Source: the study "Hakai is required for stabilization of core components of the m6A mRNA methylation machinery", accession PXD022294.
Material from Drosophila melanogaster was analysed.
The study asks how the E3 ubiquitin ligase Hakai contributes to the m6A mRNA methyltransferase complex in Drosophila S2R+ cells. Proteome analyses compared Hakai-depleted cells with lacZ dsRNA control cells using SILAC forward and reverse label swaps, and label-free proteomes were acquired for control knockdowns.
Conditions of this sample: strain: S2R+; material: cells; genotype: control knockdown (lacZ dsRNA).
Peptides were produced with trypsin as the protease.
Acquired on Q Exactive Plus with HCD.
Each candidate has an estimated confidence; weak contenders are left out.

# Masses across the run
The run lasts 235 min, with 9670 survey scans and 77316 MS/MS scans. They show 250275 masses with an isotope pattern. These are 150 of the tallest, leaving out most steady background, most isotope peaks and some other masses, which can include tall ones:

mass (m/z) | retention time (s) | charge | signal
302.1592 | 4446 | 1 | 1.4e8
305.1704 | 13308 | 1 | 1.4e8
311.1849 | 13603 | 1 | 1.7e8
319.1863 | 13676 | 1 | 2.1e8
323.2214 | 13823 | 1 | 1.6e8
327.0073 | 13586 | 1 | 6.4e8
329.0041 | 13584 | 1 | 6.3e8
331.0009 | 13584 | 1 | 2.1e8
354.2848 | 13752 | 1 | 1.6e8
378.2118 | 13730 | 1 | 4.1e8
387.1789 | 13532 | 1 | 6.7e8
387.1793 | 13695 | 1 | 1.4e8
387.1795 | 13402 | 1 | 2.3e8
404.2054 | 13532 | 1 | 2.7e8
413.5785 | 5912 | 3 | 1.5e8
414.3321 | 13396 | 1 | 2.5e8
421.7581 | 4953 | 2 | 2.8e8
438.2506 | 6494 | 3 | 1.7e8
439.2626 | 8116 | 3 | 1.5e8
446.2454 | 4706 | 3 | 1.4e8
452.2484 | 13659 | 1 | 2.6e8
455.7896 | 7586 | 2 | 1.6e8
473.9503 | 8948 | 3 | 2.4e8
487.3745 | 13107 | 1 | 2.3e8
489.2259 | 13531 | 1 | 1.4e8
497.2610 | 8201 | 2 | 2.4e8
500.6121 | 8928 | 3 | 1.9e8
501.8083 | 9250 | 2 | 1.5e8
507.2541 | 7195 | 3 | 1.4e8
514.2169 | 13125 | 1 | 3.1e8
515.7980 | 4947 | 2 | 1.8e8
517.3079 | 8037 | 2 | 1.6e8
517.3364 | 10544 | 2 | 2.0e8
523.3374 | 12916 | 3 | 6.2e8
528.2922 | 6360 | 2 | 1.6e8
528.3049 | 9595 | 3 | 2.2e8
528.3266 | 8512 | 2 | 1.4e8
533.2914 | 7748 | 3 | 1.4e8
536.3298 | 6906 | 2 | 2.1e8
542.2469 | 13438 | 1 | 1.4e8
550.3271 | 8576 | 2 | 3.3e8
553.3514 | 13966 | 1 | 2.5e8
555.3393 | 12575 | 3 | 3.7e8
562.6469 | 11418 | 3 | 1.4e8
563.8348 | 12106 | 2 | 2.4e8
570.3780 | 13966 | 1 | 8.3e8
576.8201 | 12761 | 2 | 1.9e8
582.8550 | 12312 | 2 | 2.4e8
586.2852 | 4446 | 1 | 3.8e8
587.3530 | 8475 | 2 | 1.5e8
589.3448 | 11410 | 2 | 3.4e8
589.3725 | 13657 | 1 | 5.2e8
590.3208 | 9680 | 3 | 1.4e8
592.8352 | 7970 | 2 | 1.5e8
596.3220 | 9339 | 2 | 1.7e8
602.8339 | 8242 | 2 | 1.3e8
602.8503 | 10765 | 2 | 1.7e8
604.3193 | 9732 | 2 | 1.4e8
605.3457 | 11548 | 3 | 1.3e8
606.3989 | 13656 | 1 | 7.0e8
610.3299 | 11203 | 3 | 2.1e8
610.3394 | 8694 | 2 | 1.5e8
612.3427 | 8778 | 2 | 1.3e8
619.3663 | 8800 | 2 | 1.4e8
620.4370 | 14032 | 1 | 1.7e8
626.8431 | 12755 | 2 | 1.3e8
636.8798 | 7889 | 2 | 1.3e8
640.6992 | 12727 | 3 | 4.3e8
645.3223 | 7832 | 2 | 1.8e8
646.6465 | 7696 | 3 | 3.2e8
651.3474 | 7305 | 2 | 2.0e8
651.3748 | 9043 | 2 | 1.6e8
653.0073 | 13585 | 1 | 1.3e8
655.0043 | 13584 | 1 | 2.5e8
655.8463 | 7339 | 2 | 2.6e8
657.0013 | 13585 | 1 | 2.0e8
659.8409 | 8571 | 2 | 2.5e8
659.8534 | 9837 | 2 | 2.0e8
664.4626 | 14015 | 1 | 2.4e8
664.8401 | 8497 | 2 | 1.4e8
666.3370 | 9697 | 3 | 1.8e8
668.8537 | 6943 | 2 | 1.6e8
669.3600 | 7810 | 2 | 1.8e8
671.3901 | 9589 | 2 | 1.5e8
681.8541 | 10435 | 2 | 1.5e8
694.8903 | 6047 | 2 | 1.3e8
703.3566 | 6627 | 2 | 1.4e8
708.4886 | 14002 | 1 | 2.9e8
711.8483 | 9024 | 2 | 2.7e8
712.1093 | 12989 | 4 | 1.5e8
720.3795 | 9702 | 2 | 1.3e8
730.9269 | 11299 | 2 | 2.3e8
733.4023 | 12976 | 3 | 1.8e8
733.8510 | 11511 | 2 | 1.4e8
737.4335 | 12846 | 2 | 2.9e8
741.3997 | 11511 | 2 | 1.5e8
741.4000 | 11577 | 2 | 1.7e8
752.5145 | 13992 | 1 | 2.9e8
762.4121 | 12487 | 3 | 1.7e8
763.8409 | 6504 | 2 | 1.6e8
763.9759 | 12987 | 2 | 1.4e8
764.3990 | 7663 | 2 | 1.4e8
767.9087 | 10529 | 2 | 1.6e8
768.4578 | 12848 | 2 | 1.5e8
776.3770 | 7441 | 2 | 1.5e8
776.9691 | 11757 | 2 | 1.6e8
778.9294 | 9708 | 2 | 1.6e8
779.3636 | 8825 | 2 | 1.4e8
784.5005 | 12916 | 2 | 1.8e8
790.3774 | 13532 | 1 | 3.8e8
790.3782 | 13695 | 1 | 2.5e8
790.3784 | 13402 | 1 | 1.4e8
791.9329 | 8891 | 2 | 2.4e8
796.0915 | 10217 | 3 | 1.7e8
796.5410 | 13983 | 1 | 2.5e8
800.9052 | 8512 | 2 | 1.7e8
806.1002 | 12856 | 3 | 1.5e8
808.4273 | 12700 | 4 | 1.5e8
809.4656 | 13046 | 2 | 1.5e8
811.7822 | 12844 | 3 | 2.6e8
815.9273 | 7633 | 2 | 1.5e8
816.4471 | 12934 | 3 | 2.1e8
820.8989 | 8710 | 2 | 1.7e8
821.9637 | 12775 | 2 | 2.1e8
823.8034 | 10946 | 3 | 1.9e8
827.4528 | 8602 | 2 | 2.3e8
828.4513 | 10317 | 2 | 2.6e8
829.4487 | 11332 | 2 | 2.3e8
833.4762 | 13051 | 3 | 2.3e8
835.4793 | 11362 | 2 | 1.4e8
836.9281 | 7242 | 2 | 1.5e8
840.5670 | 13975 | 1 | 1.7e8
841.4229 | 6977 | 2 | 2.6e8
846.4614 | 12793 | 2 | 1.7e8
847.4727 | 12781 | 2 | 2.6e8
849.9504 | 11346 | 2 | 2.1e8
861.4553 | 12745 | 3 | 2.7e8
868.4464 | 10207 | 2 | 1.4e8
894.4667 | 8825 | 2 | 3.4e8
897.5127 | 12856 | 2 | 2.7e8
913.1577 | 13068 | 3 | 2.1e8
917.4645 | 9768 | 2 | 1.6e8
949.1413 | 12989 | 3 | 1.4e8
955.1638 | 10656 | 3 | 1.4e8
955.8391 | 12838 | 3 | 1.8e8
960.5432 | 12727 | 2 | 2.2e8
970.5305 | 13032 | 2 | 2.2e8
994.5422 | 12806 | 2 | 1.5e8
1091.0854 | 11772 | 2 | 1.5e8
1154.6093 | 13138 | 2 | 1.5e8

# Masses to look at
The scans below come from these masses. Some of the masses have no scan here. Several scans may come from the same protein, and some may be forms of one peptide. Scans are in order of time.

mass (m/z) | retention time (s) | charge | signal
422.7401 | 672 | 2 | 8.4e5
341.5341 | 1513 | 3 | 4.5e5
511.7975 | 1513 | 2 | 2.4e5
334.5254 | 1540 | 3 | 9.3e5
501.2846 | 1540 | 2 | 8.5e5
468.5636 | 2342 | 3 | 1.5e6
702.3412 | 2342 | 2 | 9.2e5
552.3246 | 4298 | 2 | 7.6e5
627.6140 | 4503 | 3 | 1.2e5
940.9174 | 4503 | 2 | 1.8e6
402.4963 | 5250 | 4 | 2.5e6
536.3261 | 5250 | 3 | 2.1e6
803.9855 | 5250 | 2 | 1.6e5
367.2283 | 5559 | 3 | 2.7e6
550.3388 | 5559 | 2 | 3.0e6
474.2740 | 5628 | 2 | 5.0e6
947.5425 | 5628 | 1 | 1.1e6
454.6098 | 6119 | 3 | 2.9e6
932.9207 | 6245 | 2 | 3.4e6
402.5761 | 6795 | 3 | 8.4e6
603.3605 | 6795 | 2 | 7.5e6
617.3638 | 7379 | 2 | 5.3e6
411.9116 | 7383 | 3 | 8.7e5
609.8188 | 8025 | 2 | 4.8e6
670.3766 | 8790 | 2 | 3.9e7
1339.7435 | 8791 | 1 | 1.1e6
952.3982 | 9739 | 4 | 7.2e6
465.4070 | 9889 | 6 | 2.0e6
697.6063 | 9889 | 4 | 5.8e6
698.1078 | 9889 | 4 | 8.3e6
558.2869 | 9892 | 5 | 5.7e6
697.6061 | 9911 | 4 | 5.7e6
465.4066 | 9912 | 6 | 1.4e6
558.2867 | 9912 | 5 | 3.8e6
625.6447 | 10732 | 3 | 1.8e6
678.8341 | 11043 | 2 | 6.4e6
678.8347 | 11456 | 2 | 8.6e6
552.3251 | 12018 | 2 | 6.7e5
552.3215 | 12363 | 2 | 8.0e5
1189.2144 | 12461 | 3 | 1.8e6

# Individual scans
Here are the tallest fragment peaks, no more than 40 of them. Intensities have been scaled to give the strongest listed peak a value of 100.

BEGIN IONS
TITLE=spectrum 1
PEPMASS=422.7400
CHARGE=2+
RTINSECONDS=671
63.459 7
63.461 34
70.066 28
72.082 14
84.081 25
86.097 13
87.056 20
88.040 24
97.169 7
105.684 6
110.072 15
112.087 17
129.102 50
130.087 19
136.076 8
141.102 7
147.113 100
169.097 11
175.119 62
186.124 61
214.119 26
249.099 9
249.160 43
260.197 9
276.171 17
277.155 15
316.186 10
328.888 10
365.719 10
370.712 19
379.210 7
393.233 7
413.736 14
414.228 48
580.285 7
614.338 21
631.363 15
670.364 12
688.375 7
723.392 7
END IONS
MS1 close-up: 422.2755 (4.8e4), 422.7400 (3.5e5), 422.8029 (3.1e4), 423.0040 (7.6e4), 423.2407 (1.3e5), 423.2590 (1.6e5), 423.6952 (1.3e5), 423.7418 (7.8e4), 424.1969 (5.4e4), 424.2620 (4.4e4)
Annotated peaks:
- 175.119: y1 +R
- 631.363: y5
- 316.186: y5++
- 365.719: y6++ +V
- 214.119: b2 +NV
- 670.364: b6
- 614.338: y5-NH3
- 87.056: a1
- 186.124: a2
- 413.736: precursor-H2O++
- 414.228: precursor-NH3++
- 72.082: imm V
- 112.087: imm R-NH3
Candidate sequences:
  NVNSVRR	low
Protein: Acetyl-CoA carboxylase, isoform A (Acc, A1Z784), if the peptide is right

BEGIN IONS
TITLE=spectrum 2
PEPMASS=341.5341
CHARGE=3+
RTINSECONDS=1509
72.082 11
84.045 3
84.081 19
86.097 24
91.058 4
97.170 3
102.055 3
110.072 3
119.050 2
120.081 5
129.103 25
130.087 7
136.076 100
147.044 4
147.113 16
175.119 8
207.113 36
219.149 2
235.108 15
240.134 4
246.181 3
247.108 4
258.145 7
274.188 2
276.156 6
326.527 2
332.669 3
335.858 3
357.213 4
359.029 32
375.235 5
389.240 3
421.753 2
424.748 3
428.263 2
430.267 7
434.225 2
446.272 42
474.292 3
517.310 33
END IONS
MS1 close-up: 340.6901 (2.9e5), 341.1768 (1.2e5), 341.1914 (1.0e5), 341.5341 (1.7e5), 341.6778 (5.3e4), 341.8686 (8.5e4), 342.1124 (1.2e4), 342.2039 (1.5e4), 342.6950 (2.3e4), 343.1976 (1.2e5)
Annotated peaks:
- 147.113: y1 +K
- 246.181: y2 +V
- 474.292: y4 +DL
- 430.267: y7++ +KEK
- 332.669: b5++
- 129.103: y1-H2O
- 130.087: y1-NH3
- 357.213: y6-H2O++
- 421.753: y7-NH3++
- 335.858: precursor-NH3+++
- 72.082: imm V
- 84.045: imm E-H2O
- 84.081: imm K-NH3
- 86.097: imm L/I
- 102.055: imm E
- 136.076: imm Y
Candidate sequences:
  YKEKDLVK	high
Protein: Acetyl-CoA carboxylase, isoform A (Acc, A1Z784)

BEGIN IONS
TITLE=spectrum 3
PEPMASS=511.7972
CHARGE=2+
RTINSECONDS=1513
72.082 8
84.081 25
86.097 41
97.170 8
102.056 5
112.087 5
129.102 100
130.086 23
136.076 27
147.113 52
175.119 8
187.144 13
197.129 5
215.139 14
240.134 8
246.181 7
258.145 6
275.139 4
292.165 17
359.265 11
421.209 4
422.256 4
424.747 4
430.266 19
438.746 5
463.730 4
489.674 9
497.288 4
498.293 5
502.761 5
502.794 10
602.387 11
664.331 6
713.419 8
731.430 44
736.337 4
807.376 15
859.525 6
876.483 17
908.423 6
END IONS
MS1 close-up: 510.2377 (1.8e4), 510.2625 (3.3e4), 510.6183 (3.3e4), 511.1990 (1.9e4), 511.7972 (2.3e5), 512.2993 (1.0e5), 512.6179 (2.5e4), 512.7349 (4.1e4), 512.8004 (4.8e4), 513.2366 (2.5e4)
Same neutral mass as scan 2, at another charge and at about the same time. Recurring here: scan 2's y1, y2 and y7++.
Annotated peaks:
- 147.113: y1 +K
- 246.181: y2 +V
- 359.265: y3 +L
- 602.387: y5 +KD
- 731.430: y6 +E
- 859.525: y7 +K
- 430.266: y7++
- 292.165: b2 +YK
- 421.209: b3 +E
- 664.331: b5 +KD
- 876.483: b7 +LV
- 438.746: b7++
- 129.102: y1-H2O
- 130.086: y1-NH3
- 713.419: y6-H2O
- 275.139: b2-NH3
- 502.794: precursor-H2O++
- 240.134: internal-KE-H2O
- 258.145: internal-KE
- 72.082: imm V
- 84.081: imm K-NH3
- 86.097: imm L/I
- 102.056: imm E
- 136.076: imm Y
Candidate sequences:
  YKEKDLVK	high
Protein: Acetyl-CoA carboxylase, isoform A (Acc, A1Z784)

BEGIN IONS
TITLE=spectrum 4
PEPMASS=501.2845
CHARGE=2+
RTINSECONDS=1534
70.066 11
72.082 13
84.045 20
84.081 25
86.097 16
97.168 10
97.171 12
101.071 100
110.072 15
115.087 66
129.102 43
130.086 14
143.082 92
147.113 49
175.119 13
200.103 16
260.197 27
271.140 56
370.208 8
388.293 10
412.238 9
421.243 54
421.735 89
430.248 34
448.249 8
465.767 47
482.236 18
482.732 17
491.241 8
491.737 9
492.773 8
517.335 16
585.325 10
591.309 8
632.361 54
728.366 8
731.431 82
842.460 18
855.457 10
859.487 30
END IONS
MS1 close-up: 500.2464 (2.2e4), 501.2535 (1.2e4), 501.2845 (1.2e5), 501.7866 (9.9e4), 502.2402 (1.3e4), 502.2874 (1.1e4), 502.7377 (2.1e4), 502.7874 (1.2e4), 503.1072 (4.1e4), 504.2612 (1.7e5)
Annotated peaks:
- 147.113: y1 +K
- 260.197: y2 +I
- 388.293: y3 +K
- 517.335: y4 +E
- 632.361: y5 +D
- 731.431: y6 +V
- 859.487: y7 +Q
- 430.248: y7++
- 465.767: y8++ +A
- 143.082: b2 +AA
- 271.140: b3 +Q
- 370.208: b4 +V
- 855.457: b8
- 129.102: y1-H2O
- 130.086: y1-NH3
- 842.460: y7-NH3
- 421.243: y7-H2O++
- 421.735: y7-NH3++
- 115.087: a2
- 492.773: precursor-NH3++
- 200.103: internal-AQ
- 72.082: imm V
- 84.045: imm E-H2O
- 84.081: imm K-NH3
- 86.097: imm L/I
- 101.071: imm Q
Candidate sequences:
  AAQVDEKIK	high
Protein: Acetyl-CoA carboxylase, isoform A (Acc, A1Z784)

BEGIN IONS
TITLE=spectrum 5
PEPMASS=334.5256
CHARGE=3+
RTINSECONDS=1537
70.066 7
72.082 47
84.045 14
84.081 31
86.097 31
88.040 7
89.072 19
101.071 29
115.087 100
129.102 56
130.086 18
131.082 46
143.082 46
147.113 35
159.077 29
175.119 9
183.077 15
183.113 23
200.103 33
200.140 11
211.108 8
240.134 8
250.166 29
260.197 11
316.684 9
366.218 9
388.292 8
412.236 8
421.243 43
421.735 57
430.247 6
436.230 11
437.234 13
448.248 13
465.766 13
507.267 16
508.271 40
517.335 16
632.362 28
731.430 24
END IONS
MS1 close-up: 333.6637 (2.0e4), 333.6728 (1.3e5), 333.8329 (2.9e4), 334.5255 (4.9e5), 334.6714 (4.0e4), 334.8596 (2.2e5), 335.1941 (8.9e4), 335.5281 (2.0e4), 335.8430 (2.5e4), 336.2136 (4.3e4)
The same neutral mass as scan 4, in a different charge state and at about the same time. Shared peaks include that scan's y1, y2, y3, y4, y5, y6, y7++ and y8++.
Annotated peaks:
- 147.113: y1 +K
- 260.197: y2 +I
- 388.292: y3 +K
- 517.335: y4 +E
- 632.362: y5 +D
- 316.684: y5++
- 731.430: y6 +V
- 366.218: y6++
- 430.247: y7++ +Q
- 465.766: y8++ +A
- 143.082: b2 +AA
- 129.102: y1-H2O
- 130.086: y1-NH3
- 250.166: y4-H2O++
- 421.243: y7-H2O++
- 421.735: y7-NH3++
- 115.087: a2
- 200.103: internal-AQ
- 72.082: imm V
- 84.045: imm E-H2O
- 84.081: imm K-NH3
- 86.097: imm L/I
- 88.040: imm D
- 101.071: imm Q
Candidate sequences:
  AAQVDEKIK	high
Protein: Acetyl-CoA carboxylase, isoform A (Acc, A1Z784)

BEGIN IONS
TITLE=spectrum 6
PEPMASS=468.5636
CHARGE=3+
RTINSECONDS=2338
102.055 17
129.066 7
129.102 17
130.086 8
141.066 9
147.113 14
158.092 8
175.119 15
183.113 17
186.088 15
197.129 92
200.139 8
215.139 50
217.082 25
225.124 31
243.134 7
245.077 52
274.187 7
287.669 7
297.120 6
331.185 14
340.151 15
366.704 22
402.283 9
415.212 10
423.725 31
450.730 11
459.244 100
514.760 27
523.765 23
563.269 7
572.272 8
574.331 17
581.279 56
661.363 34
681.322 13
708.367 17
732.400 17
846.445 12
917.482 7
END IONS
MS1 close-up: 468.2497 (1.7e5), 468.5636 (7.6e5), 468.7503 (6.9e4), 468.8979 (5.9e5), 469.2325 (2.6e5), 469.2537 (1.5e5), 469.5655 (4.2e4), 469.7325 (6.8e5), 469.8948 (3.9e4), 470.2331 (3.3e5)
Annotated peaks:
- 175.119: y1 +R
- 274.187: y2 +V
- 402.283: y3 +K
- 574.331: y5 +GD
- 287.669: y5++
- 661.363: y6 +S
- 331.185: y6++
- 732.400: y7 +A
- 366.704: y7++
- 846.445: y8 +N
- 423.725: y8++
- 917.482: y9 +A
- 459.244: y9++
- 523.765: y10++ +E
- 581.279: y11++ +D
- 243.134: b2 +EL
- 158.092: y1-NH3
- 415.212: y8-NH3++
- 450.730: y9-NH3++
- 514.760: y10-H2O++
- 572.272: y11-H2O++
- 225.124: b2-H2O
- 340.151: b3-H2O
- 102.055: a1
- 215.139: a2
- 186.088: internal-AN
- 217.082: internal-DE-CO
- 245.077: internal-DE
Candidate sequences:
  ELDEANASGDKVR	high
Protein: Acetyl-CoA carboxylase, isoform A (Acc, A1Z784)

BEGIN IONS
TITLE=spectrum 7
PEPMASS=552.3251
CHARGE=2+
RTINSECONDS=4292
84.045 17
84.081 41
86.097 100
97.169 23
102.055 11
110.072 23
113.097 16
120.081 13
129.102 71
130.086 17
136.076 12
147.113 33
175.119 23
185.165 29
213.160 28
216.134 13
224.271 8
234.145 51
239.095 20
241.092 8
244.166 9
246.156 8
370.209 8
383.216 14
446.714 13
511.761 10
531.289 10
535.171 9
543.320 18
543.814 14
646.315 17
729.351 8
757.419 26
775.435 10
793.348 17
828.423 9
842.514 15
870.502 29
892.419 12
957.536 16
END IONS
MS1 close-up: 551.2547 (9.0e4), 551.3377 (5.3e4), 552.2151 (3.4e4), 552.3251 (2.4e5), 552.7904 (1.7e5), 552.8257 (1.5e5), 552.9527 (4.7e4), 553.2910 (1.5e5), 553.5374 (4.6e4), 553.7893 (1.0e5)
Annotated peaks:
- 147.113: y1 +K
- 234.145: y2 +S
- 757.419: b7
- 870.502: b8 +I
- 957.536: b9 +S
- 129.102: y1-H2O
- 130.086: y1-NH3
- 216.134: y2-H2O
- 370.209: b7-H2O++
- 842.514: a8
- 543.320: precursor-H2O++
- 543.814: precursor-NH3++
- 84.081: imm K-NH3
- 86.097: imm L/I
Candidate sequences:
  RDAIISTISK	medium
Protein: Acetyl-CoA carboxylase, isoform A (Acc, A1Z784), if the peptide is right

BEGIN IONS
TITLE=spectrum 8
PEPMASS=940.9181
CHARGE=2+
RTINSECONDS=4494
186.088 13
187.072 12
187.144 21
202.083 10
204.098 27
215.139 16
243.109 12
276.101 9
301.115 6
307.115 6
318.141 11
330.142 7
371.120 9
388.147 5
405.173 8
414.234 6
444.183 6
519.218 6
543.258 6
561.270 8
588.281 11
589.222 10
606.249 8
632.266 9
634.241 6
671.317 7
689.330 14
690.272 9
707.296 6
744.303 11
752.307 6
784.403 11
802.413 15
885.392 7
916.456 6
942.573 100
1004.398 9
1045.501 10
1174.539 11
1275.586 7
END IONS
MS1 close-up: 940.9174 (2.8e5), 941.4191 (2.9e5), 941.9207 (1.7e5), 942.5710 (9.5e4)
Annotated peaks:
- 204.098: y2 +QG
- 318.141: y3 +N
- 405.173: y4 +S
- 519.218: y5 +N
- 606.249: y6 +S
- 707.296: y7 +T
- 215.139: b2 +TL
- 414.234: b4 +AQ
- 561.270: b5 +M[Oxidation]
- 689.330: b6 +Q
- 802.413: b7 +L
- 916.456: b8 +N
- 1045.501: b9 +E
- 1174.539: b10 +E
- 1275.586: b11 +T
- 186.088: y2-H2O
- 187.072: y2-NH3
- 301.115: y3-NH3
- 388.147: y4-NH3
- 589.222: y6-NH3
- 690.272: y7-NH3
- 543.258: b5-H2O
- 671.317: b6-H2O
- 784.403: b7-H2O
- 187.144: a2
- 202.083: internal-SN
- 243.109: internal-NQ
- 276.101: internal-QM[Oxidation]
- 330.142: internal-SNQ
- 444.183: internal-NSNQ
Candidate sequences:
  TLAQM[Oxidation]QLNEETSNSNQG	high
Protein: Acetyl-CoA carboxylase, isoform A (Acc, A1Z784)

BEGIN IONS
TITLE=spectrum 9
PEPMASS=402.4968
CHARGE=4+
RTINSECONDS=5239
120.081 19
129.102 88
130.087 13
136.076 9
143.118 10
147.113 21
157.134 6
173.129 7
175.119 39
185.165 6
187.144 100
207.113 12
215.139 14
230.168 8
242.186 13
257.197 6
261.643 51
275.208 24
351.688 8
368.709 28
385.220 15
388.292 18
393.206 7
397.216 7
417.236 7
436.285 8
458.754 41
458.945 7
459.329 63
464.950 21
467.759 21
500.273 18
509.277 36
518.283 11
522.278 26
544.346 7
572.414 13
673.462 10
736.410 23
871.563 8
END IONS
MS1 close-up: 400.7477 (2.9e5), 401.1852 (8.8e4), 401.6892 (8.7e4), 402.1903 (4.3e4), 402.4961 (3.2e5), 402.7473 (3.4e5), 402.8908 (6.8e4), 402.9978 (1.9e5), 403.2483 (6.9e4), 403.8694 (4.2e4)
Annotated peaks:
- 147.113: y1 +K
- 275.208: y2 +K
- 388.292: y3 +L
- 459.329: y4 +A
- 230.168: y4++
- 572.414: y5 +I
- 673.462: y6 +T
- 871.563: y8 +PT
- 436.285: y8++
- 464.950: y12+++
- 215.139: b2 +TI
- 736.410: b6
- 368.709: b6++
- 417.236: b7++ +P
- 467.759: b8++ +T
- 518.283: b9++ +T
- 129.102: y1-H2O
- 130.087: y1-NH3
- 257.197: y2-H2O
- 458.754: b8-H2O++
- 509.277: b9-H2O++
- 187.144: a2
- 242.186: internal-LK
- 385.220: internal-RLD
- 522.278: internal-HRLD
Candidate sequences:
  TIHRLDPTTIALKK	high
Protein: Acetyl-CoA carboxylase, isoform A (Acc, A1Z784)

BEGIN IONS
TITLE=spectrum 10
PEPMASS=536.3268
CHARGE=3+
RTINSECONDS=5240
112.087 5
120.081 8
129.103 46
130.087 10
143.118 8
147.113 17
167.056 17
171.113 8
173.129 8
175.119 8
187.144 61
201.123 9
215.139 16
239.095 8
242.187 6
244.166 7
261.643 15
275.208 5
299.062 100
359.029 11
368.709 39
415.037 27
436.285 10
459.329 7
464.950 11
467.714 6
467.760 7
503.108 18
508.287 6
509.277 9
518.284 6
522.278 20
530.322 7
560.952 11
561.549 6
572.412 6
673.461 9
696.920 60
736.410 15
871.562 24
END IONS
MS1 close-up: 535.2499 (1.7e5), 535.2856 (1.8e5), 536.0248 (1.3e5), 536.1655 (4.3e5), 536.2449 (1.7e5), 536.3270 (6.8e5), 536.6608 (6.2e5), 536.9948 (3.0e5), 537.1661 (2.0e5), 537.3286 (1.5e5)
Same neutral mass as scan 9, in a different charge state and at about the same time. Shared peaks include scan 9's y1, y2, y4, y5, y6, y8, y8++ and y12+++.
Annotated peaks:
- 147.113: y1 +K
- 275.208: y2 +K
- 459.329: y4 +AL
- 572.412: y5 +I
- 673.461: y6 +T
- 871.562: y8 +PT
- 436.285: y8++
- 696.920: y12++
- 464.950: y12+++
- 215.139: b2 +TI
- 736.410: b6
- 368.709: b6++
- 467.760: b8++ +PT
- 518.284: b9++ +T
- 129.103: y1-H2O
- 130.087: y1-NH3
- 509.277: b9-H2O++
- 187.144: a2
- 530.322: precursor-H2O+++
- 242.187: internal-LK
- 522.278: internal-HRLD
- 112.087: imm R-NH3
Candidate sequences:
  TIHRLDPTTIALKK	high
Protein: Acetyl-CoA carboxylase, isoform A (Acc, A1Z784)

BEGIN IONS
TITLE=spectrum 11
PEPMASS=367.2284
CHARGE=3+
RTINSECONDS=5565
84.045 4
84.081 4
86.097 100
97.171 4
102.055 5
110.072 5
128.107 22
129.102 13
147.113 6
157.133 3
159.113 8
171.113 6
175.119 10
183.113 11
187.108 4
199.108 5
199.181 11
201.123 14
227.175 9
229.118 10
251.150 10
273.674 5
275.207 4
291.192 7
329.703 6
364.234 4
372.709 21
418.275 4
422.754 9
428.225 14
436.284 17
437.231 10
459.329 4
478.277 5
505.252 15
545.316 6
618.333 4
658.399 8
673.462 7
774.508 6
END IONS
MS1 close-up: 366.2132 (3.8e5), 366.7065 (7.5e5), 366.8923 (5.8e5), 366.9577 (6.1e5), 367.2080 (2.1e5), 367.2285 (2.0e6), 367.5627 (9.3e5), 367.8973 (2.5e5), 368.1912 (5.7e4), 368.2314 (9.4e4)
Relative to scan 9, the neutral mass is about 507.29 Da lighter. The peaks in common include that scan's y1, y2, y4, y6 and y8++. Shifted by that mass: that scan's b6 to 229.118 (b2 here).
Annotated peaks:
- 147.113: y1 +K
- 275.207: y2 +K
- 459.329: y4 +AL
- 673.462: y6 +TI
- 774.508: y7 +T
- 436.284: y8++ +P
- 291.192: y8+++
- 229.118: b2 +LD
- 129.102: y1-H2O
- 201.123: a2
- 171.113: internal-PT-CO
- 199.108: internal-PT
- 84.081: imm K-NH3
- 86.097: imm L/I
Candidate sequences:
  LDPTTIALKK	high
Protein: Acetyl-CoA carboxylase, isoform A (Acc, A1Z784)

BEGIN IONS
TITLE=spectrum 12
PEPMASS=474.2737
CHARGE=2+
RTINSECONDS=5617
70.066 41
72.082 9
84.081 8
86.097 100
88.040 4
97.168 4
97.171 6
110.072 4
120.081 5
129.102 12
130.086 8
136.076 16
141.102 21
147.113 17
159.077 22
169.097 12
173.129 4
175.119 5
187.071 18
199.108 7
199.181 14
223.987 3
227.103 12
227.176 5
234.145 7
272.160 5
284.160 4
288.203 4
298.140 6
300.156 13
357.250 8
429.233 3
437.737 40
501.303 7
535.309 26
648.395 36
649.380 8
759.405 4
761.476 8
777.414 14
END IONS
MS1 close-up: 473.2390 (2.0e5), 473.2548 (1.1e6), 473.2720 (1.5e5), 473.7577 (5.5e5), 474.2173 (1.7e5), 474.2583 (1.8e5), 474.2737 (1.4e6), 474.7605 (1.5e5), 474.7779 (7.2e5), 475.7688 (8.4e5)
Annotated peaks:
- 147.113: y1 +K
- 234.145: y2 +S
- 535.309: y5 +STI
- 648.395: y6 +I
- 761.476: y7 +I
- 187.071: b2 +DA
- 300.156: b3 +I
- 129.102: y1-H2O
- 130.086: y1-NH3
- 88.040: a1
- 159.077: a2
- 272.160: a3
- 199.181: internal-II-CO
- 227.176: internal-II
- 84.081: imm K-NH3
- 86.097: imm L/I
Candidate sequences:
  DAIISTISK	high
Protein: Acetyl-CoA carboxylase, isoform A (Acc, A1Z784)

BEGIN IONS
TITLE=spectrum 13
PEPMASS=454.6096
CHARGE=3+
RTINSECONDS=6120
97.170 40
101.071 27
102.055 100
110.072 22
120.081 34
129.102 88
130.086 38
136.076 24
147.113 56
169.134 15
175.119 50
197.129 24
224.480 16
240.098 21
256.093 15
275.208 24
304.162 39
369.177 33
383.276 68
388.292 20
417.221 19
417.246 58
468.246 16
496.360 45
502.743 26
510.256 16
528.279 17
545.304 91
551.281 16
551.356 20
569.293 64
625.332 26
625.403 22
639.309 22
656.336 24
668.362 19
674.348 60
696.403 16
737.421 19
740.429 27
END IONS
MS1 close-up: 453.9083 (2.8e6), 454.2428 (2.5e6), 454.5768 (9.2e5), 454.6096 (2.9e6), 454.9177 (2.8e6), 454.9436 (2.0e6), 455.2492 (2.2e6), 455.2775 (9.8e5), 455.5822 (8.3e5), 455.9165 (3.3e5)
Annotated peaks:
- 147.113: y1 +K
- 275.208: y2 +K
- 388.292: y3 +I
- 551.356: y4 +Y
- 737.421: y6 +DA
- 383.276: b3 +RLL
- 496.360: b4 +L
- 625.403: b5 +E
- 740.429: b6 +D
- 129.102: y1-H2O
- 130.086: y1-NH3
- 102.055: imm E
- 136.076: imm Y
Candidate sequences:
  RLLLEDAYIKK	high
Protein: Acetyl-CoA carboxylase, isoform A (Acc, A1Z784)

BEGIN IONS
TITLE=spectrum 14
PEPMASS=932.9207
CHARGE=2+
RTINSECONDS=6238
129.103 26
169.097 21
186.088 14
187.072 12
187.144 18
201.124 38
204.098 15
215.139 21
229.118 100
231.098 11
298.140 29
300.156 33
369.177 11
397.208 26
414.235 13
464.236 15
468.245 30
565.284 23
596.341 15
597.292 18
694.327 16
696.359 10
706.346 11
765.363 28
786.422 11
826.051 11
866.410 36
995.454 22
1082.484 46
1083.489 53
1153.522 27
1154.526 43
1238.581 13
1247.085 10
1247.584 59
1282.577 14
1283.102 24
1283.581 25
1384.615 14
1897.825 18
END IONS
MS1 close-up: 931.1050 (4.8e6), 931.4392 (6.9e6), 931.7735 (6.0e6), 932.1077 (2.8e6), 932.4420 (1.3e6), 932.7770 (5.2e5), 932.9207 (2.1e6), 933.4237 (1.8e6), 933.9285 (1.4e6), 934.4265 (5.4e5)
Relative to scan 8, the neutral mass is about 15.99 Da lighter. Recurring here: that scan's b2, b4 and y2. Moved by the same mass: scan 8's b7 to 786.422.
Annotated peaks:
- 204.098: y2 +QG
- 215.139: b2 +TL
- 414.235: b4 +AQ
- 786.422: b7 +MQL
- 186.088: y2-H2O
- 187.072: y2-NH3
- 397.208: b4-NH3
- 187.144: a2
Candidate sequences:
  TLAQMQLNEETSNSNQG	fairly high
Protein: Acetyl-CoA carboxylase, isoform A (Acc, A1Z784)

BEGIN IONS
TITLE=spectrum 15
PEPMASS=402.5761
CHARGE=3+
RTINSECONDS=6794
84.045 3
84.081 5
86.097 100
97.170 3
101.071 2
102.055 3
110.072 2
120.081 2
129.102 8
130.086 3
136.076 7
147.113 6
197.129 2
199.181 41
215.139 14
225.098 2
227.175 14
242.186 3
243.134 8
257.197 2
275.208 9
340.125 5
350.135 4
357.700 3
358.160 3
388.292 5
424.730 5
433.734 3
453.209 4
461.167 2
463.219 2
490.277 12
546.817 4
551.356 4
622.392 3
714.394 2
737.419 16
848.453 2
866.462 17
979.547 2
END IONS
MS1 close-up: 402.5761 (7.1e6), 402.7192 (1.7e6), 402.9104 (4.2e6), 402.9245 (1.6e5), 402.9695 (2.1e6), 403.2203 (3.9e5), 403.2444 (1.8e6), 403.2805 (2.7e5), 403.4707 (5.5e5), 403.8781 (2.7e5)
Against scan 13, the neutral mass is about 156.10 Da lighter. The peaks in common include that scan's y1, y2, y3, y4 and y6. Moved by the same mass: that scan's b3 to 227.175 (b2 here).
Annotated peaks:
- 147.113: y1 +K
- 275.208: y2 +K
- 388.292: y3 +I
- 551.356: y4 +Y
- 622.392: y5 +A
- 737.419: y6 +D
- 866.462: y7 +E
- 433.734: y7++
- 979.547: y8 +L
- 490.277: y8++
- 546.817: y9++ +L
- 227.175: b2 +LL
- 129.102: y1-H2O
- 130.086: y1-NH3
- 257.197: y2-H2O
- 848.453: y7-H2O
- 424.730: y7-H2O++
- 199.181: a2
- 215.139: internal-LE-CO
- 242.186: internal-IK
- 243.134: internal-LE
- 350.135: internal-DAY
- 358.160: internal-LED
- 463.219: internal-DAYI
- 84.045: imm E-H2O
- 84.081: imm K-NH3
- 86.097: imm L/I
- 102.055: imm E
- 136.076: imm Y
Candidate sequences:
  LLLEDAYIKK	high
Protein: Acetyl-CoA carboxylase, isoform A (Acc, A1Z784)

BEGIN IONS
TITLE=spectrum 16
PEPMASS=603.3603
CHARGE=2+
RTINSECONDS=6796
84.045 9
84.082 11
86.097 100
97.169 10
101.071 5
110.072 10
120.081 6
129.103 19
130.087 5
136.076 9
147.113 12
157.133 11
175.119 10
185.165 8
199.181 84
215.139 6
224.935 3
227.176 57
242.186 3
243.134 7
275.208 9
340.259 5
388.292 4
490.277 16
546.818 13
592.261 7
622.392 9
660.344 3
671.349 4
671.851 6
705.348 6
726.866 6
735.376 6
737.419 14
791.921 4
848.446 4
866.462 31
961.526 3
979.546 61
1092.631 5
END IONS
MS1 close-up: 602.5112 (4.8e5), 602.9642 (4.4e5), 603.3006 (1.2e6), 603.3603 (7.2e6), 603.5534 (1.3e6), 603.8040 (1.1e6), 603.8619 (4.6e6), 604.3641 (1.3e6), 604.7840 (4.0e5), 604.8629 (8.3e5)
The same neutral mass as scan 15, in a different charge state and at about the same time. Shared peaks include that scan's y2, y3, y5, y6, y7, y8, y8++ and y9++.
Annotated peaks:
- 147.113: y1 +K
- 275.208: y2 +K
- 388.292: y3 +I
- 622.392: y5 +AY
- 737.419: y6 +D
- 866.462: y7 +E
- 979.546: y8 +L
- 490.277: y8++
- 1092.631: y9 +L
- 546.818: y9++
- 227.176: b2 +LL
- 340.259: b3 +L
- 129.103: y1-H2O
- 130.087: y1-NH3
- 848.446: y7-H2O
- 961.526: y8-H2O
- 199.181: a2
- 215.139: internal-LE-CO
- 242.186: internal-IK
- 243.134: internal-LE
- 84.045: imm E-H2O
- 84.082: imm K-NH3
- 86.097: imm L/I
- 136.076: imm Y
Candidate sequences:
  LLLEDAYIKK	high
Protein: Acetyl-CoA carboxylase, isoform A (Acc, A1Z784)

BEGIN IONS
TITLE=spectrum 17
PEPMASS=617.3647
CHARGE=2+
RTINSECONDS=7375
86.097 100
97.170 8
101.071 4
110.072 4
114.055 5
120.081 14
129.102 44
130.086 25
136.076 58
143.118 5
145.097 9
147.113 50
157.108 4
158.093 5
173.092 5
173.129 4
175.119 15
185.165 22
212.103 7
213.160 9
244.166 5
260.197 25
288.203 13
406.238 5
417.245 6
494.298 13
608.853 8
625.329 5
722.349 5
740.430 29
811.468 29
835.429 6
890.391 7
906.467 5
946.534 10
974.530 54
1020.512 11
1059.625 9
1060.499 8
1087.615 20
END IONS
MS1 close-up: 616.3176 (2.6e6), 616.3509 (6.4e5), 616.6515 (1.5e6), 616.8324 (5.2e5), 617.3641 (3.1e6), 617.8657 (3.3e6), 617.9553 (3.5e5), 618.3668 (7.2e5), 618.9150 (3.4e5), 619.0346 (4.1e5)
Against scan 13, the neutral mass is about 128.09 Da lighter. Shared peaks include that scan's b6 and y1. Shifted by that mass: that scan's y3 to 260.197 (y2 here).
Annotated peaks:
- 147.113: y1 +K
- 260.197: y2 +I
- 494.298: y4 +AY
- 740.430: b6
- 811.468: b7 +A
- 406.238: b7++
- 974.530: b8 +Y
- 1087.615: b9 +I
- 129.102: y1-H2O
- 130.086: y1-NH3
- 946.534: a8
- 1059.625: a9
- 608.853: precursor-NH3++
- 86.097: imm L/I
- 136.076: imm Y
Candidate sequences:
  RLLLEDAYIK	fairly high
Protein: Acetyl-CoA carboxylase, isoform A (Acc, A1Z784)

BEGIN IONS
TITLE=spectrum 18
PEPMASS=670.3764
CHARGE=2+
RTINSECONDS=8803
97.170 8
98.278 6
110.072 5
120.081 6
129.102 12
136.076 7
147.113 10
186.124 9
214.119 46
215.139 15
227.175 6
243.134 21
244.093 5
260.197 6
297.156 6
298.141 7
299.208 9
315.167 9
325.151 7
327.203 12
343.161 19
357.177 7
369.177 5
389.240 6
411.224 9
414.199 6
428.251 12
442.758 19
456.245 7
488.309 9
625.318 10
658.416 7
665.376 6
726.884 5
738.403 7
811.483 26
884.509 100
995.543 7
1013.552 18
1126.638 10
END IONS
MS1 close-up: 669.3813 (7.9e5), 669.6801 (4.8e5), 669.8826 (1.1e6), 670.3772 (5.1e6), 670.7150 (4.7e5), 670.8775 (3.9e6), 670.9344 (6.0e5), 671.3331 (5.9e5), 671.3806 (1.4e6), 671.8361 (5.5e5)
Annotated peaks:
- 147.113: y1 +K
- 260.197: y2 +I
- 389.240: y3 +E
- 488.309: y4 +V
- 658.416: y6 +GI
- 884.509: y8 +PE
- 442.758: y8++
- 1013.552: y9 +E
- 1126.638: y10 +L
- 214.119: b3 +GGV
- 327.203: b4 +L
- 456.245: b5 +E
- 129.102: y1-H2O
- 995.543: y9-H2O
- 186.124: a3
- 299.208: a4
- 428.251: a5
- 215.139: internal-LE-CO
- 243.134: internal-LE
- 625.318: internal-PEGIVE
Candidate sequences:
  GGVLEPEGIVEIK	high
Protein: Acetyl-CoA carboxylase, isoform A (Acc, A1Z784)

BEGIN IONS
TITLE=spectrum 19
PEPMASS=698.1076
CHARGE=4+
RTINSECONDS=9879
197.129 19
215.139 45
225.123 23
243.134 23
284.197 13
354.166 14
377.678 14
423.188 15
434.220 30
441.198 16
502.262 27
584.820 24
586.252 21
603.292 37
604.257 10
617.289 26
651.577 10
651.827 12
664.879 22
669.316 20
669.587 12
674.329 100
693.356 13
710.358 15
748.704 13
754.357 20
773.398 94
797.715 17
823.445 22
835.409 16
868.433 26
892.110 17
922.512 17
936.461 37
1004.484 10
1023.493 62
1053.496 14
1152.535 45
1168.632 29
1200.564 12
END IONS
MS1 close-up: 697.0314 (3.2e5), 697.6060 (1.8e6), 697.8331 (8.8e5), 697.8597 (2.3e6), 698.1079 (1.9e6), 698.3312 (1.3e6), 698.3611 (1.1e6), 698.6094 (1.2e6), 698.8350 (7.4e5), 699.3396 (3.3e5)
Annotated peaks:
- 502.262: y4
- 617.289: y5 +D
- 377.678: y6++ +H
- 434.220: y7++ +L
- 1053.496: y9 +AD
- 1200.564: y10 +F
- 669.316: y11++ +H
- 1004.484: y17++
- 748.704: y19+++ +HV
- 797.715: y20+++ +M[Oxidation]
- 835.409: y21+++ +L
- 868.433: y22+++ +V
- 651.577: y22++++
- 892.110: y23+++ +A
- 284.197: b3 +IAV
- 693.356: precursor-NH3++++
- 651.827: y22++++ isotope
Candidate sequences:
  IAVLM[Oxidation]HVYHTVAVHFADLHDTPER picked at isotope +2	fairly high
Protein: Acetyl-CoA carboxylase, isoform A (Acc, A1Z784)

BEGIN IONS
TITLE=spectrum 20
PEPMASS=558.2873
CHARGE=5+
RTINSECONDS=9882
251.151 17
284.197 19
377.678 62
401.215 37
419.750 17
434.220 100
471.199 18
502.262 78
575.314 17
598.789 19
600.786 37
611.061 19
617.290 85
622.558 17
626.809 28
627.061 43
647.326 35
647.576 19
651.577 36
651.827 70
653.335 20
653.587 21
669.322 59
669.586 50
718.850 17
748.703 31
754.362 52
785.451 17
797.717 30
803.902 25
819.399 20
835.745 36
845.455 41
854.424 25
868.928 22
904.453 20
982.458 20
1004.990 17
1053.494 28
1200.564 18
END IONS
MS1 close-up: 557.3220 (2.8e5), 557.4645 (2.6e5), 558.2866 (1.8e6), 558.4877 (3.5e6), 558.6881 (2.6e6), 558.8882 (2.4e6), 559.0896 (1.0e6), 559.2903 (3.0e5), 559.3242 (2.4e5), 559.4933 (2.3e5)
Annotated peaks:
- 401.215: y3 +PER
- 502.262: y4 +T
- 617.290: y5 +D
- 377.678: y6++ +H
- 434.220: y7++ +L
- 982.458: y8 +D
- 1053.494: y9 +A
- 1200.564: y10 +F
- 600.786: y10++
- 669.322: y11++ +H
- 718.850: y12++ +V
- 803.902: y14++ +VA
- 854.424: y15++ +T
- 748.703: y19+++
- 797.717: y20+++ +M[Oxidation]
- 284.197: b3 +IAV
- 251.151: internal-LH
- 471.199: internal-HFAD
Candidate sequences:
  IAVLM[Oxidation]HVYHTVAVHFADLHDTPER	high
Protein: Acetyl-CoA carboxylase, isoform A (Acc, A1Z784)

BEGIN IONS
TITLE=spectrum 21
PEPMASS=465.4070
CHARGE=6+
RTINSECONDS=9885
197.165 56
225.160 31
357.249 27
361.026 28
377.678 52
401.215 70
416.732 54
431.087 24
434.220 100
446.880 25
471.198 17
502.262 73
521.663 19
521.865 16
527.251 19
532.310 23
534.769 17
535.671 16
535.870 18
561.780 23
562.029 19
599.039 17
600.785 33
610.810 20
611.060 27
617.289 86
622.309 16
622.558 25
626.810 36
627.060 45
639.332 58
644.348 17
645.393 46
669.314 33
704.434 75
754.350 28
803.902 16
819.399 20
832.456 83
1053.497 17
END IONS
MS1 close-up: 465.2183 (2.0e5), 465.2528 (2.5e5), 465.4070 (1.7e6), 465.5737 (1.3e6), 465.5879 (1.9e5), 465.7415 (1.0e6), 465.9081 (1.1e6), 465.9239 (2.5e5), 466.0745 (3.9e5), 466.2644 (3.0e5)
The same neutral mass as scan 20, at another charge and at about the same time. Shared peaks include scan 20's y4, y5, y6++, y7++, y9, y10++, y11++ and y14++.
Annotated peaks:
- 401.215: y3 +PER
- 502.262: y4 +T
- 617.289: y5 +D
- 754.350: y6 +H
- 377.678: y6++
- 434.220: y7++ +L
- 1053.497: y9 +AD
- 527.251: y9++
- 600.785: y10++ +F
- 669.314: y11++ +H
- 803.902: y14++ +VAV
- 471.198: internal-HFAD
Candidate sequences:
  IAVLM[Oxidation]HVYHTVAVHFADLHDTPER	fairly high
Protein: Acetyl-CoA carboxylase, isoform A (Acc, A1Z784)

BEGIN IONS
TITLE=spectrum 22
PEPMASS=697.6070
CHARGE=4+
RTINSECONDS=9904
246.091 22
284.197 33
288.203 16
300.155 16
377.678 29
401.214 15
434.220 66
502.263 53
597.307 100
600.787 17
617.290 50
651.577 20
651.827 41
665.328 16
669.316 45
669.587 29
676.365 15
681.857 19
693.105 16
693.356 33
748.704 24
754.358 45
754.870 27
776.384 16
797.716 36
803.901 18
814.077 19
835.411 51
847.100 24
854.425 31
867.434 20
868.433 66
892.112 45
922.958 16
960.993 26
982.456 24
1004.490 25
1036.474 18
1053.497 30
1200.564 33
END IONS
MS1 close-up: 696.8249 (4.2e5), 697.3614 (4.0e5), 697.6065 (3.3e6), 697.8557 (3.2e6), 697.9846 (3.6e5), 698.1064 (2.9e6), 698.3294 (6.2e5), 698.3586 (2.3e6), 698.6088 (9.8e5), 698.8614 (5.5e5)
Same neutral mass as scan 21, in a different charge state and at about the same time. The peaks in common include scan 21's y4, y5, y6++, y7++, y9, y10++, y11++ and y14++.
Annotated peaks:
- 401.214: y3 +PER
- 502.263: y4 +T
- 617.290: y5 +D
- 377.678: y6++ +H
- 867.434: y7 +L
- 434.220: y7++
- 982.456: y8 +D
- 1053.497: y9 +A
- 1200.564: y10 +F
- 600.787: y10++
- 669.316: y11++ +H
- 803.901: y14++ +VAV
- 854.425: y15++ +T
- 922.958: y16++ +H
- 1004.490: y17++ +Y
- 748.704: y19+++ +HV
- 797.716: y20+++ +M[Oxidation]
- 835.411: y21+++ +L
- 868.433: y22+++ +V
- 651.577: y22++++
- 892.112: y23+++ +A
- 284.197: b3 +IAV
- 676.365: b12++
- 960.993: b17++
- 1036.474: y9-NH3
- 693.105: precursor-H2O++++
- 693.356: precursor-NH3++++
- 300.155: internal-ADL
- 651.827: y22++++ isotope
Candidate sequences:
  IAVLM[Oxidation]HVYHTVAVHFADLHDTPER	high
Protein: Acetyl-CoA carboxylase, isoform A (Acc, A1Z784)

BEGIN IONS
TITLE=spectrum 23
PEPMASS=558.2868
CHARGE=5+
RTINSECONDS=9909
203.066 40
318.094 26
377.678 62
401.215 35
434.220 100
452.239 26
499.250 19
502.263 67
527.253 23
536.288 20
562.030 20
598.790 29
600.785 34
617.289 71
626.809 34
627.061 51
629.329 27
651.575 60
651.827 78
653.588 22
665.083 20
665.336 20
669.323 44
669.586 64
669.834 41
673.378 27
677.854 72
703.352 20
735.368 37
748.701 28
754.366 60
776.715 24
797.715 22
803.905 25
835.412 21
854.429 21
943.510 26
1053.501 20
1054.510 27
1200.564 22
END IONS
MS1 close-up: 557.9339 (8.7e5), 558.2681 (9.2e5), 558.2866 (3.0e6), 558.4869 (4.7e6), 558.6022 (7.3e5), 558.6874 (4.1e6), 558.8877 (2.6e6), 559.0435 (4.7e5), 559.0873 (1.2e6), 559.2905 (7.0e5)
Same neutral mass as scan 21, at another charge and at about the same time. Shared peaks include that scan's y5, y6++, y7++, y9, y9++, y10++, y11++ and y14++.
Annotated peaks:
- 401.215: y3 +PER
- 502.263: y4 +T
- 617.289: y5 +D
- 377.678: y6++ +H
- 434.220: y7++ +L
- 1053.501: y9 +AD
- 527.253: y9++
- 1200.564: y10 +F
- 600.785: y10++
- 669.323: y11++ +H
- 754.366: y13++ +AV
- 803.905: y14++ +V
- 854.429: y15++ +T
- 748.701: y19+++
- 797.715: y20+++ +M[Oxidation]
- 835.412: y21+++ +L
- 943.510: b8
Candidate sequences:
  IAVLM[Oxidation]HVYHTVAVHFADLHDTPER	high
Protein: Acetyl-CoA carboxylase, isoform A (Acc, A1Z784)

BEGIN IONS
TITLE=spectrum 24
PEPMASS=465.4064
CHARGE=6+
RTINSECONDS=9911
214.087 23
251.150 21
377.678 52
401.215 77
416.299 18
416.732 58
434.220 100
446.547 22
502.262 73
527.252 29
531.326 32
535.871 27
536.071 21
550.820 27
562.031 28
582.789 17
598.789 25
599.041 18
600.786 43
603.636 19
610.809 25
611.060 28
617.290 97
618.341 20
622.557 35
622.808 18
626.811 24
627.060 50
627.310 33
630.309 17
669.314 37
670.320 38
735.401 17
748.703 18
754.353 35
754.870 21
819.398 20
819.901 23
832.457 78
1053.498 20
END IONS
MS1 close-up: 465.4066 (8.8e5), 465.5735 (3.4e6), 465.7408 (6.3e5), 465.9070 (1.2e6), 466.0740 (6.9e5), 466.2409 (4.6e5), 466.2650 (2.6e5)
Same neutral mass as scan 23, at another charge and at about the same time. The peaks in common include scan 23's y5, y6++, y7++, y9, y9++, y10++, y11++ and y19+++.
Annotated peaks:
- 401.215: y3 +PER
- 502.262: y4 +T
- 617.290: y5 +D
- 754.353: y6 +H
- 377.678: y6++
- 434.220: y7++ +L
- 1053.498: y9 +AD
- 527.252: y9++
- 600.786: y10++ +F
- 669.314: y11++ +H
- 446.547: y11+++
- 748.703: y19+++
- 251.150: internal-LH
Candidate sequences:
  IAVLM[Oxidation]HVYHTVAVHFADLHDTPER	fairly high
Protein: Acetyl-CoA carboxylase, isoform A (Acc, A1Z784)

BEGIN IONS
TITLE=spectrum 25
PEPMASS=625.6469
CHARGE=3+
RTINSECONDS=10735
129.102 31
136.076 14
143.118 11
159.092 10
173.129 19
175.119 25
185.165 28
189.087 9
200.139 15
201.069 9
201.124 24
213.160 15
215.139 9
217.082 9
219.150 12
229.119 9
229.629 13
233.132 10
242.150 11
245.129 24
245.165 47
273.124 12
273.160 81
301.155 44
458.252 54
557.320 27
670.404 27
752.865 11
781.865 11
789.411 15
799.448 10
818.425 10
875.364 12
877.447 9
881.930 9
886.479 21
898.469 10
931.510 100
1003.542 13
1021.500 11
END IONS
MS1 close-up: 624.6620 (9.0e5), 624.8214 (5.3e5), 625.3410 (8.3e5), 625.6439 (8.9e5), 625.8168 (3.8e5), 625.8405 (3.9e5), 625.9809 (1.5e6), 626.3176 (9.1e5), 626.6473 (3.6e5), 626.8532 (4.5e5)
Annotated peaks:
- 175.119: y1 +R
- 458.252: y3 +PW
- 229.629: y3++
- 557.320: y4 +V
- 670.404: y5 +I
- 799.448: y6 +E
- 886.479: y7 +S
- 875.364: b6
- 233.132: a2
- 159.092: imm W
Candidate sequences:
  M[Oxidation]LEKEC[Nethylmaleimide]ISEIVPWR picked at isotope +1	high
Protein: Acetyl-CoA carboxylase, isoform A (Acc, A1Z784)

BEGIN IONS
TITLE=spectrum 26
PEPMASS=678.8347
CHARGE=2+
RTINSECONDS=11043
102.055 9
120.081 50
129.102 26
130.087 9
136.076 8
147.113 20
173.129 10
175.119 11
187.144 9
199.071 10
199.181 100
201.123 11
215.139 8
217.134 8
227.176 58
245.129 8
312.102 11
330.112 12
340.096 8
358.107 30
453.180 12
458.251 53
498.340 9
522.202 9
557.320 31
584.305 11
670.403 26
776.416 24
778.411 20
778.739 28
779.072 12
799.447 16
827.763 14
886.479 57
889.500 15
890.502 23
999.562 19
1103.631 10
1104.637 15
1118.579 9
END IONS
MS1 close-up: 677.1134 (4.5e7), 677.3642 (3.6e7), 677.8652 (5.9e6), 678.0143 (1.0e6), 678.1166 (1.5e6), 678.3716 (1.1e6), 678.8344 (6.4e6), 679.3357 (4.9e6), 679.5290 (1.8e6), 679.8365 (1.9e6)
Annotated peaks:
- 175.119: y1 +R
- 458.251: y3 +PW
- 557.320: y4 +V
- 670.403: y5 +I
- 799.447: y6 +E
- 886.479: y7 +S
- 999.562: y8 +I
- 358.107: b2 +EC[Nethylmaleimide]
- 340.096: b2-H2O
- 453.180: b3-H2O
- 102.055: a1
- 330.112: a2
Candidate sequences:
  EC[Nethylmaleimide]ISEIVPWR	high
Protein: Acetyl-CoA carboxylase, isoform A (Acc, A1Z784)

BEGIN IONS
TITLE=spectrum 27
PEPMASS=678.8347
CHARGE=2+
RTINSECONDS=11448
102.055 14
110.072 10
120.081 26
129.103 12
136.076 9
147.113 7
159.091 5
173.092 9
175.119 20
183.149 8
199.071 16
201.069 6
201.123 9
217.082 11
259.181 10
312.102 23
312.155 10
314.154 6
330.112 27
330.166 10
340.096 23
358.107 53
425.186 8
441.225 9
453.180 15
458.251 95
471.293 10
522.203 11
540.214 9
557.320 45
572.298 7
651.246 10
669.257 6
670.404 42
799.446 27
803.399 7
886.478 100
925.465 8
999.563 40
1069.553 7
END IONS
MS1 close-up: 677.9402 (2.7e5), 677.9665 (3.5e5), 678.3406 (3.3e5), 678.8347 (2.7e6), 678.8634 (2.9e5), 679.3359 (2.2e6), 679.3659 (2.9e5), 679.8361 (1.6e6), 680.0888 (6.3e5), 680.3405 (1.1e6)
Same precursor as scan 26, but 7 min later. Recurring here: that scan's b2, y1, y3, y4, y5, y6, y7 and y8.
Annotated peaks:
- 175.119: y1 +R
- 458.251: y3 +PW
- 557.320: y4 +V
- 670.404: y5 +I
- 799.446: y6 +E
- 886.478: y7 +S
- 999.563: y8 +I
- 358.107: b2 +EC[Nethylmaleimide]
- 441.225: y3-NH3
- 340.096: b2-H2O
- 453.180: b3-H2O
- 540.214: b4-H2O
- 669.257: b5-H2O
- 102.055: a1
- 330.112: a2
- 199.071: internal-SE-H2O
- 201.123: internal-IS
- 217.082: internal-SE
- 312.155: internal-ISE-H2O
- 330.166: internal-ISE
- 159.091: imm W
Candidate sequences:
  EC[Nethylmaleimide]ISEIVPWR	high
Protein: Acetyl-CoA carboxylase, isoform A (Acc, A1Z784)

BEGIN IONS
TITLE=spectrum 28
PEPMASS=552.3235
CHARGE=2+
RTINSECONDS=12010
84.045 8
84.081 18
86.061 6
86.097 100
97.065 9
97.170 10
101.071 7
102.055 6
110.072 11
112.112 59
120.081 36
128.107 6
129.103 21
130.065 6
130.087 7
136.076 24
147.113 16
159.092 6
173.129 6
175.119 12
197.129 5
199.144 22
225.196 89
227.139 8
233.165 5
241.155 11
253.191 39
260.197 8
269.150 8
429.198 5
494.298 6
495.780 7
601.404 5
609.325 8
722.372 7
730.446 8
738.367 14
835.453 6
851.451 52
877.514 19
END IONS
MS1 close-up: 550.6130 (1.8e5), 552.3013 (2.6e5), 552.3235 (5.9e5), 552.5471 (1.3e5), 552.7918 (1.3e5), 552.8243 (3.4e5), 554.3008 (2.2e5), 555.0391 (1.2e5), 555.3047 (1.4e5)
Relative to scan 17, this peptide measures about 130.08 Da lighter. Recurring here: scan 17's y1, y2 and y4.
Annotated peaks:
- 147.113: y1 +K
- 260.197: y2 +I
- 494.298: y4 +AY
- 609.325: y5 +D
- 738.367: y6 +E
- 851.451: y7 +L
- 253.191: b2 +[Delta:H(2)C(2)]-LL
- 129.103: y1-H2O
- 130.087: y1-NH3
- 112.112: a1
- 225.196: a2
- 429.198: internal-LEDA
- 84.045: imm E-H2O
- 84.081: imm K-NH3
- 86.097: imm L/I
- 102.055: imm E
- 136.076: imm Y
Candidate sequences:
  [Delta:H(2)C(2)]-LLLEDAYIK	medium
Protein: Acetyl-CoA carboxylase, isoform A (Acc, A1Z784), if the peptide is right

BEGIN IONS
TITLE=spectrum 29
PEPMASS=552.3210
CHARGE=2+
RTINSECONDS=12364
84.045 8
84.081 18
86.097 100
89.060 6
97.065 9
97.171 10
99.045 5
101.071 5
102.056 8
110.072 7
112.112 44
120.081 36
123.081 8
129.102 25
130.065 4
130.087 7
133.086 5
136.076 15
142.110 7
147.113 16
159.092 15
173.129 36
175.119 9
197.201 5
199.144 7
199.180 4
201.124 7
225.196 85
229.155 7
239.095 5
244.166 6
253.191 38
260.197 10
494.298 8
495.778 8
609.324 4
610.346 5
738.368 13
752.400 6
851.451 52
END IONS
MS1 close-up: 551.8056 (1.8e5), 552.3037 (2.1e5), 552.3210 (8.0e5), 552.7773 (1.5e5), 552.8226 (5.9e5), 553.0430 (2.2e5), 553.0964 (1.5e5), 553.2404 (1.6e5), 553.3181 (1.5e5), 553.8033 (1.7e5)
Relative to scan 17, this peptide measures about 130.09 Da lighter. Shared peaks include that scan's y1, y2 and y4. Shifted by that mass: scan 17's b6 to 610.346 (b5 here).
Annotated peaks:
- 147.113: y1 +K
- 260.197: y2 +I
- 494.298: y4 +AY
- 609.324: y5 +D
- 738.368: y6 +E
- 851.451: y7 +L
- 253.191: b2 +[Delta:H(2)C(2)]-LL
- 610.346: b5 +LED
- 129.102: y1-H2O
- 130.087: y1-NH3
- 112.112: a1
- 225.196: a2
- 84.045: imm E-H2O
- 84.081: imm K-NH3
- 86.097: imm L/I
- 102.056: imm E
- 136.076: imm Y
Candidate sequences:
  [Delta:H(2)C(2)]-LLLEDAYIK	medium
Protein: Acetyl-CoA carboxylase, isoform A (Acc, A1Z784), if the peptide is right

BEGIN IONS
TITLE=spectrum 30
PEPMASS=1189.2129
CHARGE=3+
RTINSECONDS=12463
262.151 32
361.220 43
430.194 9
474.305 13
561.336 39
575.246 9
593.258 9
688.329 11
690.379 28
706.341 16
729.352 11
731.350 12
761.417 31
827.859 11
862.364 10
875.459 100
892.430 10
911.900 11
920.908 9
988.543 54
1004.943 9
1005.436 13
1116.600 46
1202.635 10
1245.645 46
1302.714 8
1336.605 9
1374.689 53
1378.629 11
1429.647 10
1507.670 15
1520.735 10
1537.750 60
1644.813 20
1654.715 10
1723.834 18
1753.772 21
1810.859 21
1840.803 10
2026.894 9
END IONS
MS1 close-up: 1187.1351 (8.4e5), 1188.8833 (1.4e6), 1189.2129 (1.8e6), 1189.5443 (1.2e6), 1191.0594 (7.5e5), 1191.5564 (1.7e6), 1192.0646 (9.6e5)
Annotated peaks:
- 262.151: y2 +SR
- 361.220: y3 +V
- 474.305: y4 +I
- 561.336: y5 +S
- 690.379: y6 +E
- 761.417: y7 +A
- 875.459: y8 +N
- 988.543: y9 +I
- 1116.600: y10 +Q
- 1245.645: y11 +E
- 1374.689: y12 +E
- 1537.750: y13 +Y
- 1723.834: y14 +W
- 1810.859: y15 +S
- 1336.605: y22++
- 1429.647: y23++ +W
- 430.194: b5
- 593.258: b6 +Y
- 706.341: b7 +L
- 1378.629: b12
- 1507.670: b13 +E
- 1654.715: b14 +M[Oxidation]
- 827.859: b14++
- 1753.772: b15 +V
- 1840.803: b16 +S
- 920.908: b16++
- 2026.894: b17 +W
- 1520.735: y13-NH3
- 575.246: b6-H2O
- 688.329: b7-H2O
- 911.900: b16-H2O++
- 1004.943: b17-H2O++
- 1005.436: b17-NH3++
Candidate sequences:
  GATEAYLWDKNEEM[Oxidation]VSWYEEQINAESIVSR picked at isotope +2	high
Protein: Acetyl-CoA carboxylase, isoform A (Acc, A1Z784)

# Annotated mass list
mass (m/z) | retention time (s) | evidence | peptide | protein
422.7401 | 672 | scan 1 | NVNSVRR (only a guess) | Acc, if the peptide is right
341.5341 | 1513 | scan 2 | YKEKDLVK | Acc
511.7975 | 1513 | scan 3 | YKEKDLVK | Acc
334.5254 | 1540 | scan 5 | AAQVDEKIK | Acc
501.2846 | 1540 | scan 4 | AAQVDEKIK | Acc
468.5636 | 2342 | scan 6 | ELDEANASGDKVR | Acc
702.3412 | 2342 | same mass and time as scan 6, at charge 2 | ELDEANASGDKVR | Acc
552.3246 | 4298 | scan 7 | RDAIISTISK (uncertain) | Acc, if the peptide is right
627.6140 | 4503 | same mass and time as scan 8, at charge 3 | TLAQM[Oxidation]QLNEETSNSNQG | Acc
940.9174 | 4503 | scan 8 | TLAQM[Oxidation]QLNEETSNSNQG | Acc
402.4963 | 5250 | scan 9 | TIHRLDPTTIALKK | Acc
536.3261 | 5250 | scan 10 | TIHRLDPTTIALKK | Acc
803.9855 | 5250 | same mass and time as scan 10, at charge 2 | TIHRLDPTTIALKK | Acc
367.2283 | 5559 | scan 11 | LDPTTIALKK | Acc
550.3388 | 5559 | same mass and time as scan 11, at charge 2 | LDPTTIALKK | Acc
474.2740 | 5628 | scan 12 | DAIISTISK | Acc
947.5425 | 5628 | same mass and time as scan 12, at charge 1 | DAIISTISK | Acc
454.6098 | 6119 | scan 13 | RLLLEDAYIKK | Acc
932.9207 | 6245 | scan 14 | TLAQMQLNEETSNSNQG | Acc
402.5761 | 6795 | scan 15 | LLLEDAYIKK | Acc
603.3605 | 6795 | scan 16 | LLLEDAYIKK | Acc
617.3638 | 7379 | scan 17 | RLLLEDAYIK | Acc
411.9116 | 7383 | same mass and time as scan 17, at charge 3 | RLLLEDAYIK | Acc
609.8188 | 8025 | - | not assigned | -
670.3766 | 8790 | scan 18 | GGVLEPEGIVEIK | Acc
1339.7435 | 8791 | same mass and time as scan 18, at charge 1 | GGVLEPEGIVEIK | Acc
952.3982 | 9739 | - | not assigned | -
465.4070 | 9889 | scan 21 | IAVLM[Oxidation]HVYHTVAVHFADLHDTPER | Acc
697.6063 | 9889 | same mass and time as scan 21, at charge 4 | IAVLM[Oxidation]HVYHTVAVHFADLHDTPER | Acc
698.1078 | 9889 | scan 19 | IAVLM[Oxidation]HVYHTVAVHFADLHDTPER picked at isotope +2 | Acc
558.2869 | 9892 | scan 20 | IAVLM[Oxidation]HVYHTVAVHFADLHDTPER | Acc
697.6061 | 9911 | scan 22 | IAVLM[Oxidation]HVYHTVAVHFADLHDTPER | Acc
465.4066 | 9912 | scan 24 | IAVLM[Oxidation]HVYHTVAVHFADLHDTPER | Acc
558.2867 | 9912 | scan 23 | IAVLM[Oxidation]HVYHTVAVHFADLHDTPER | Acc
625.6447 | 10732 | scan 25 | M[Oxidation]LEKEC[Nethylmaleimide]ISEIVPWR picked at isotope +1 | Acc
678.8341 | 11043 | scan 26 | EC[Nethylmaleimide]ISEIVPWR | Acc
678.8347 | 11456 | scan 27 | EC[Nethylmaleimide]ISEIVPWR | Acc
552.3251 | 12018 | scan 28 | [Delta:H(2)C(2)]-LLLEDAYIK (uncertain) | Acc, if the peptide is right
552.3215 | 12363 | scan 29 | [Delta:H(2)C(2)]-LLLEDAYIK (uncertain) | Acc, if the peptide is right
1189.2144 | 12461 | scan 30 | GATEAYLWDKNEEM[Oxidation]VSWYEEQINAESIVSR picked at isotope +2 | Acc

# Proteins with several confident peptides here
- Scans 2, 3, 4, 5, 6, 8, 9, 10, 11, 12, 13, 14, 15, 16, 17, 18, 19, 20, 21, 22, 23, 24, 25, 26, 27 and 30: 15 peptides of Acetyl-CoA carboxylase, isoform A (Acc, A1Z784). These scans cover residues 2246-2302, 2305-2342, 2354-2364, 2390-2419, 2427-2435 and 2466-2482 of its 2482 residues. Scans 1, 7, 28 and 29 may belong here too.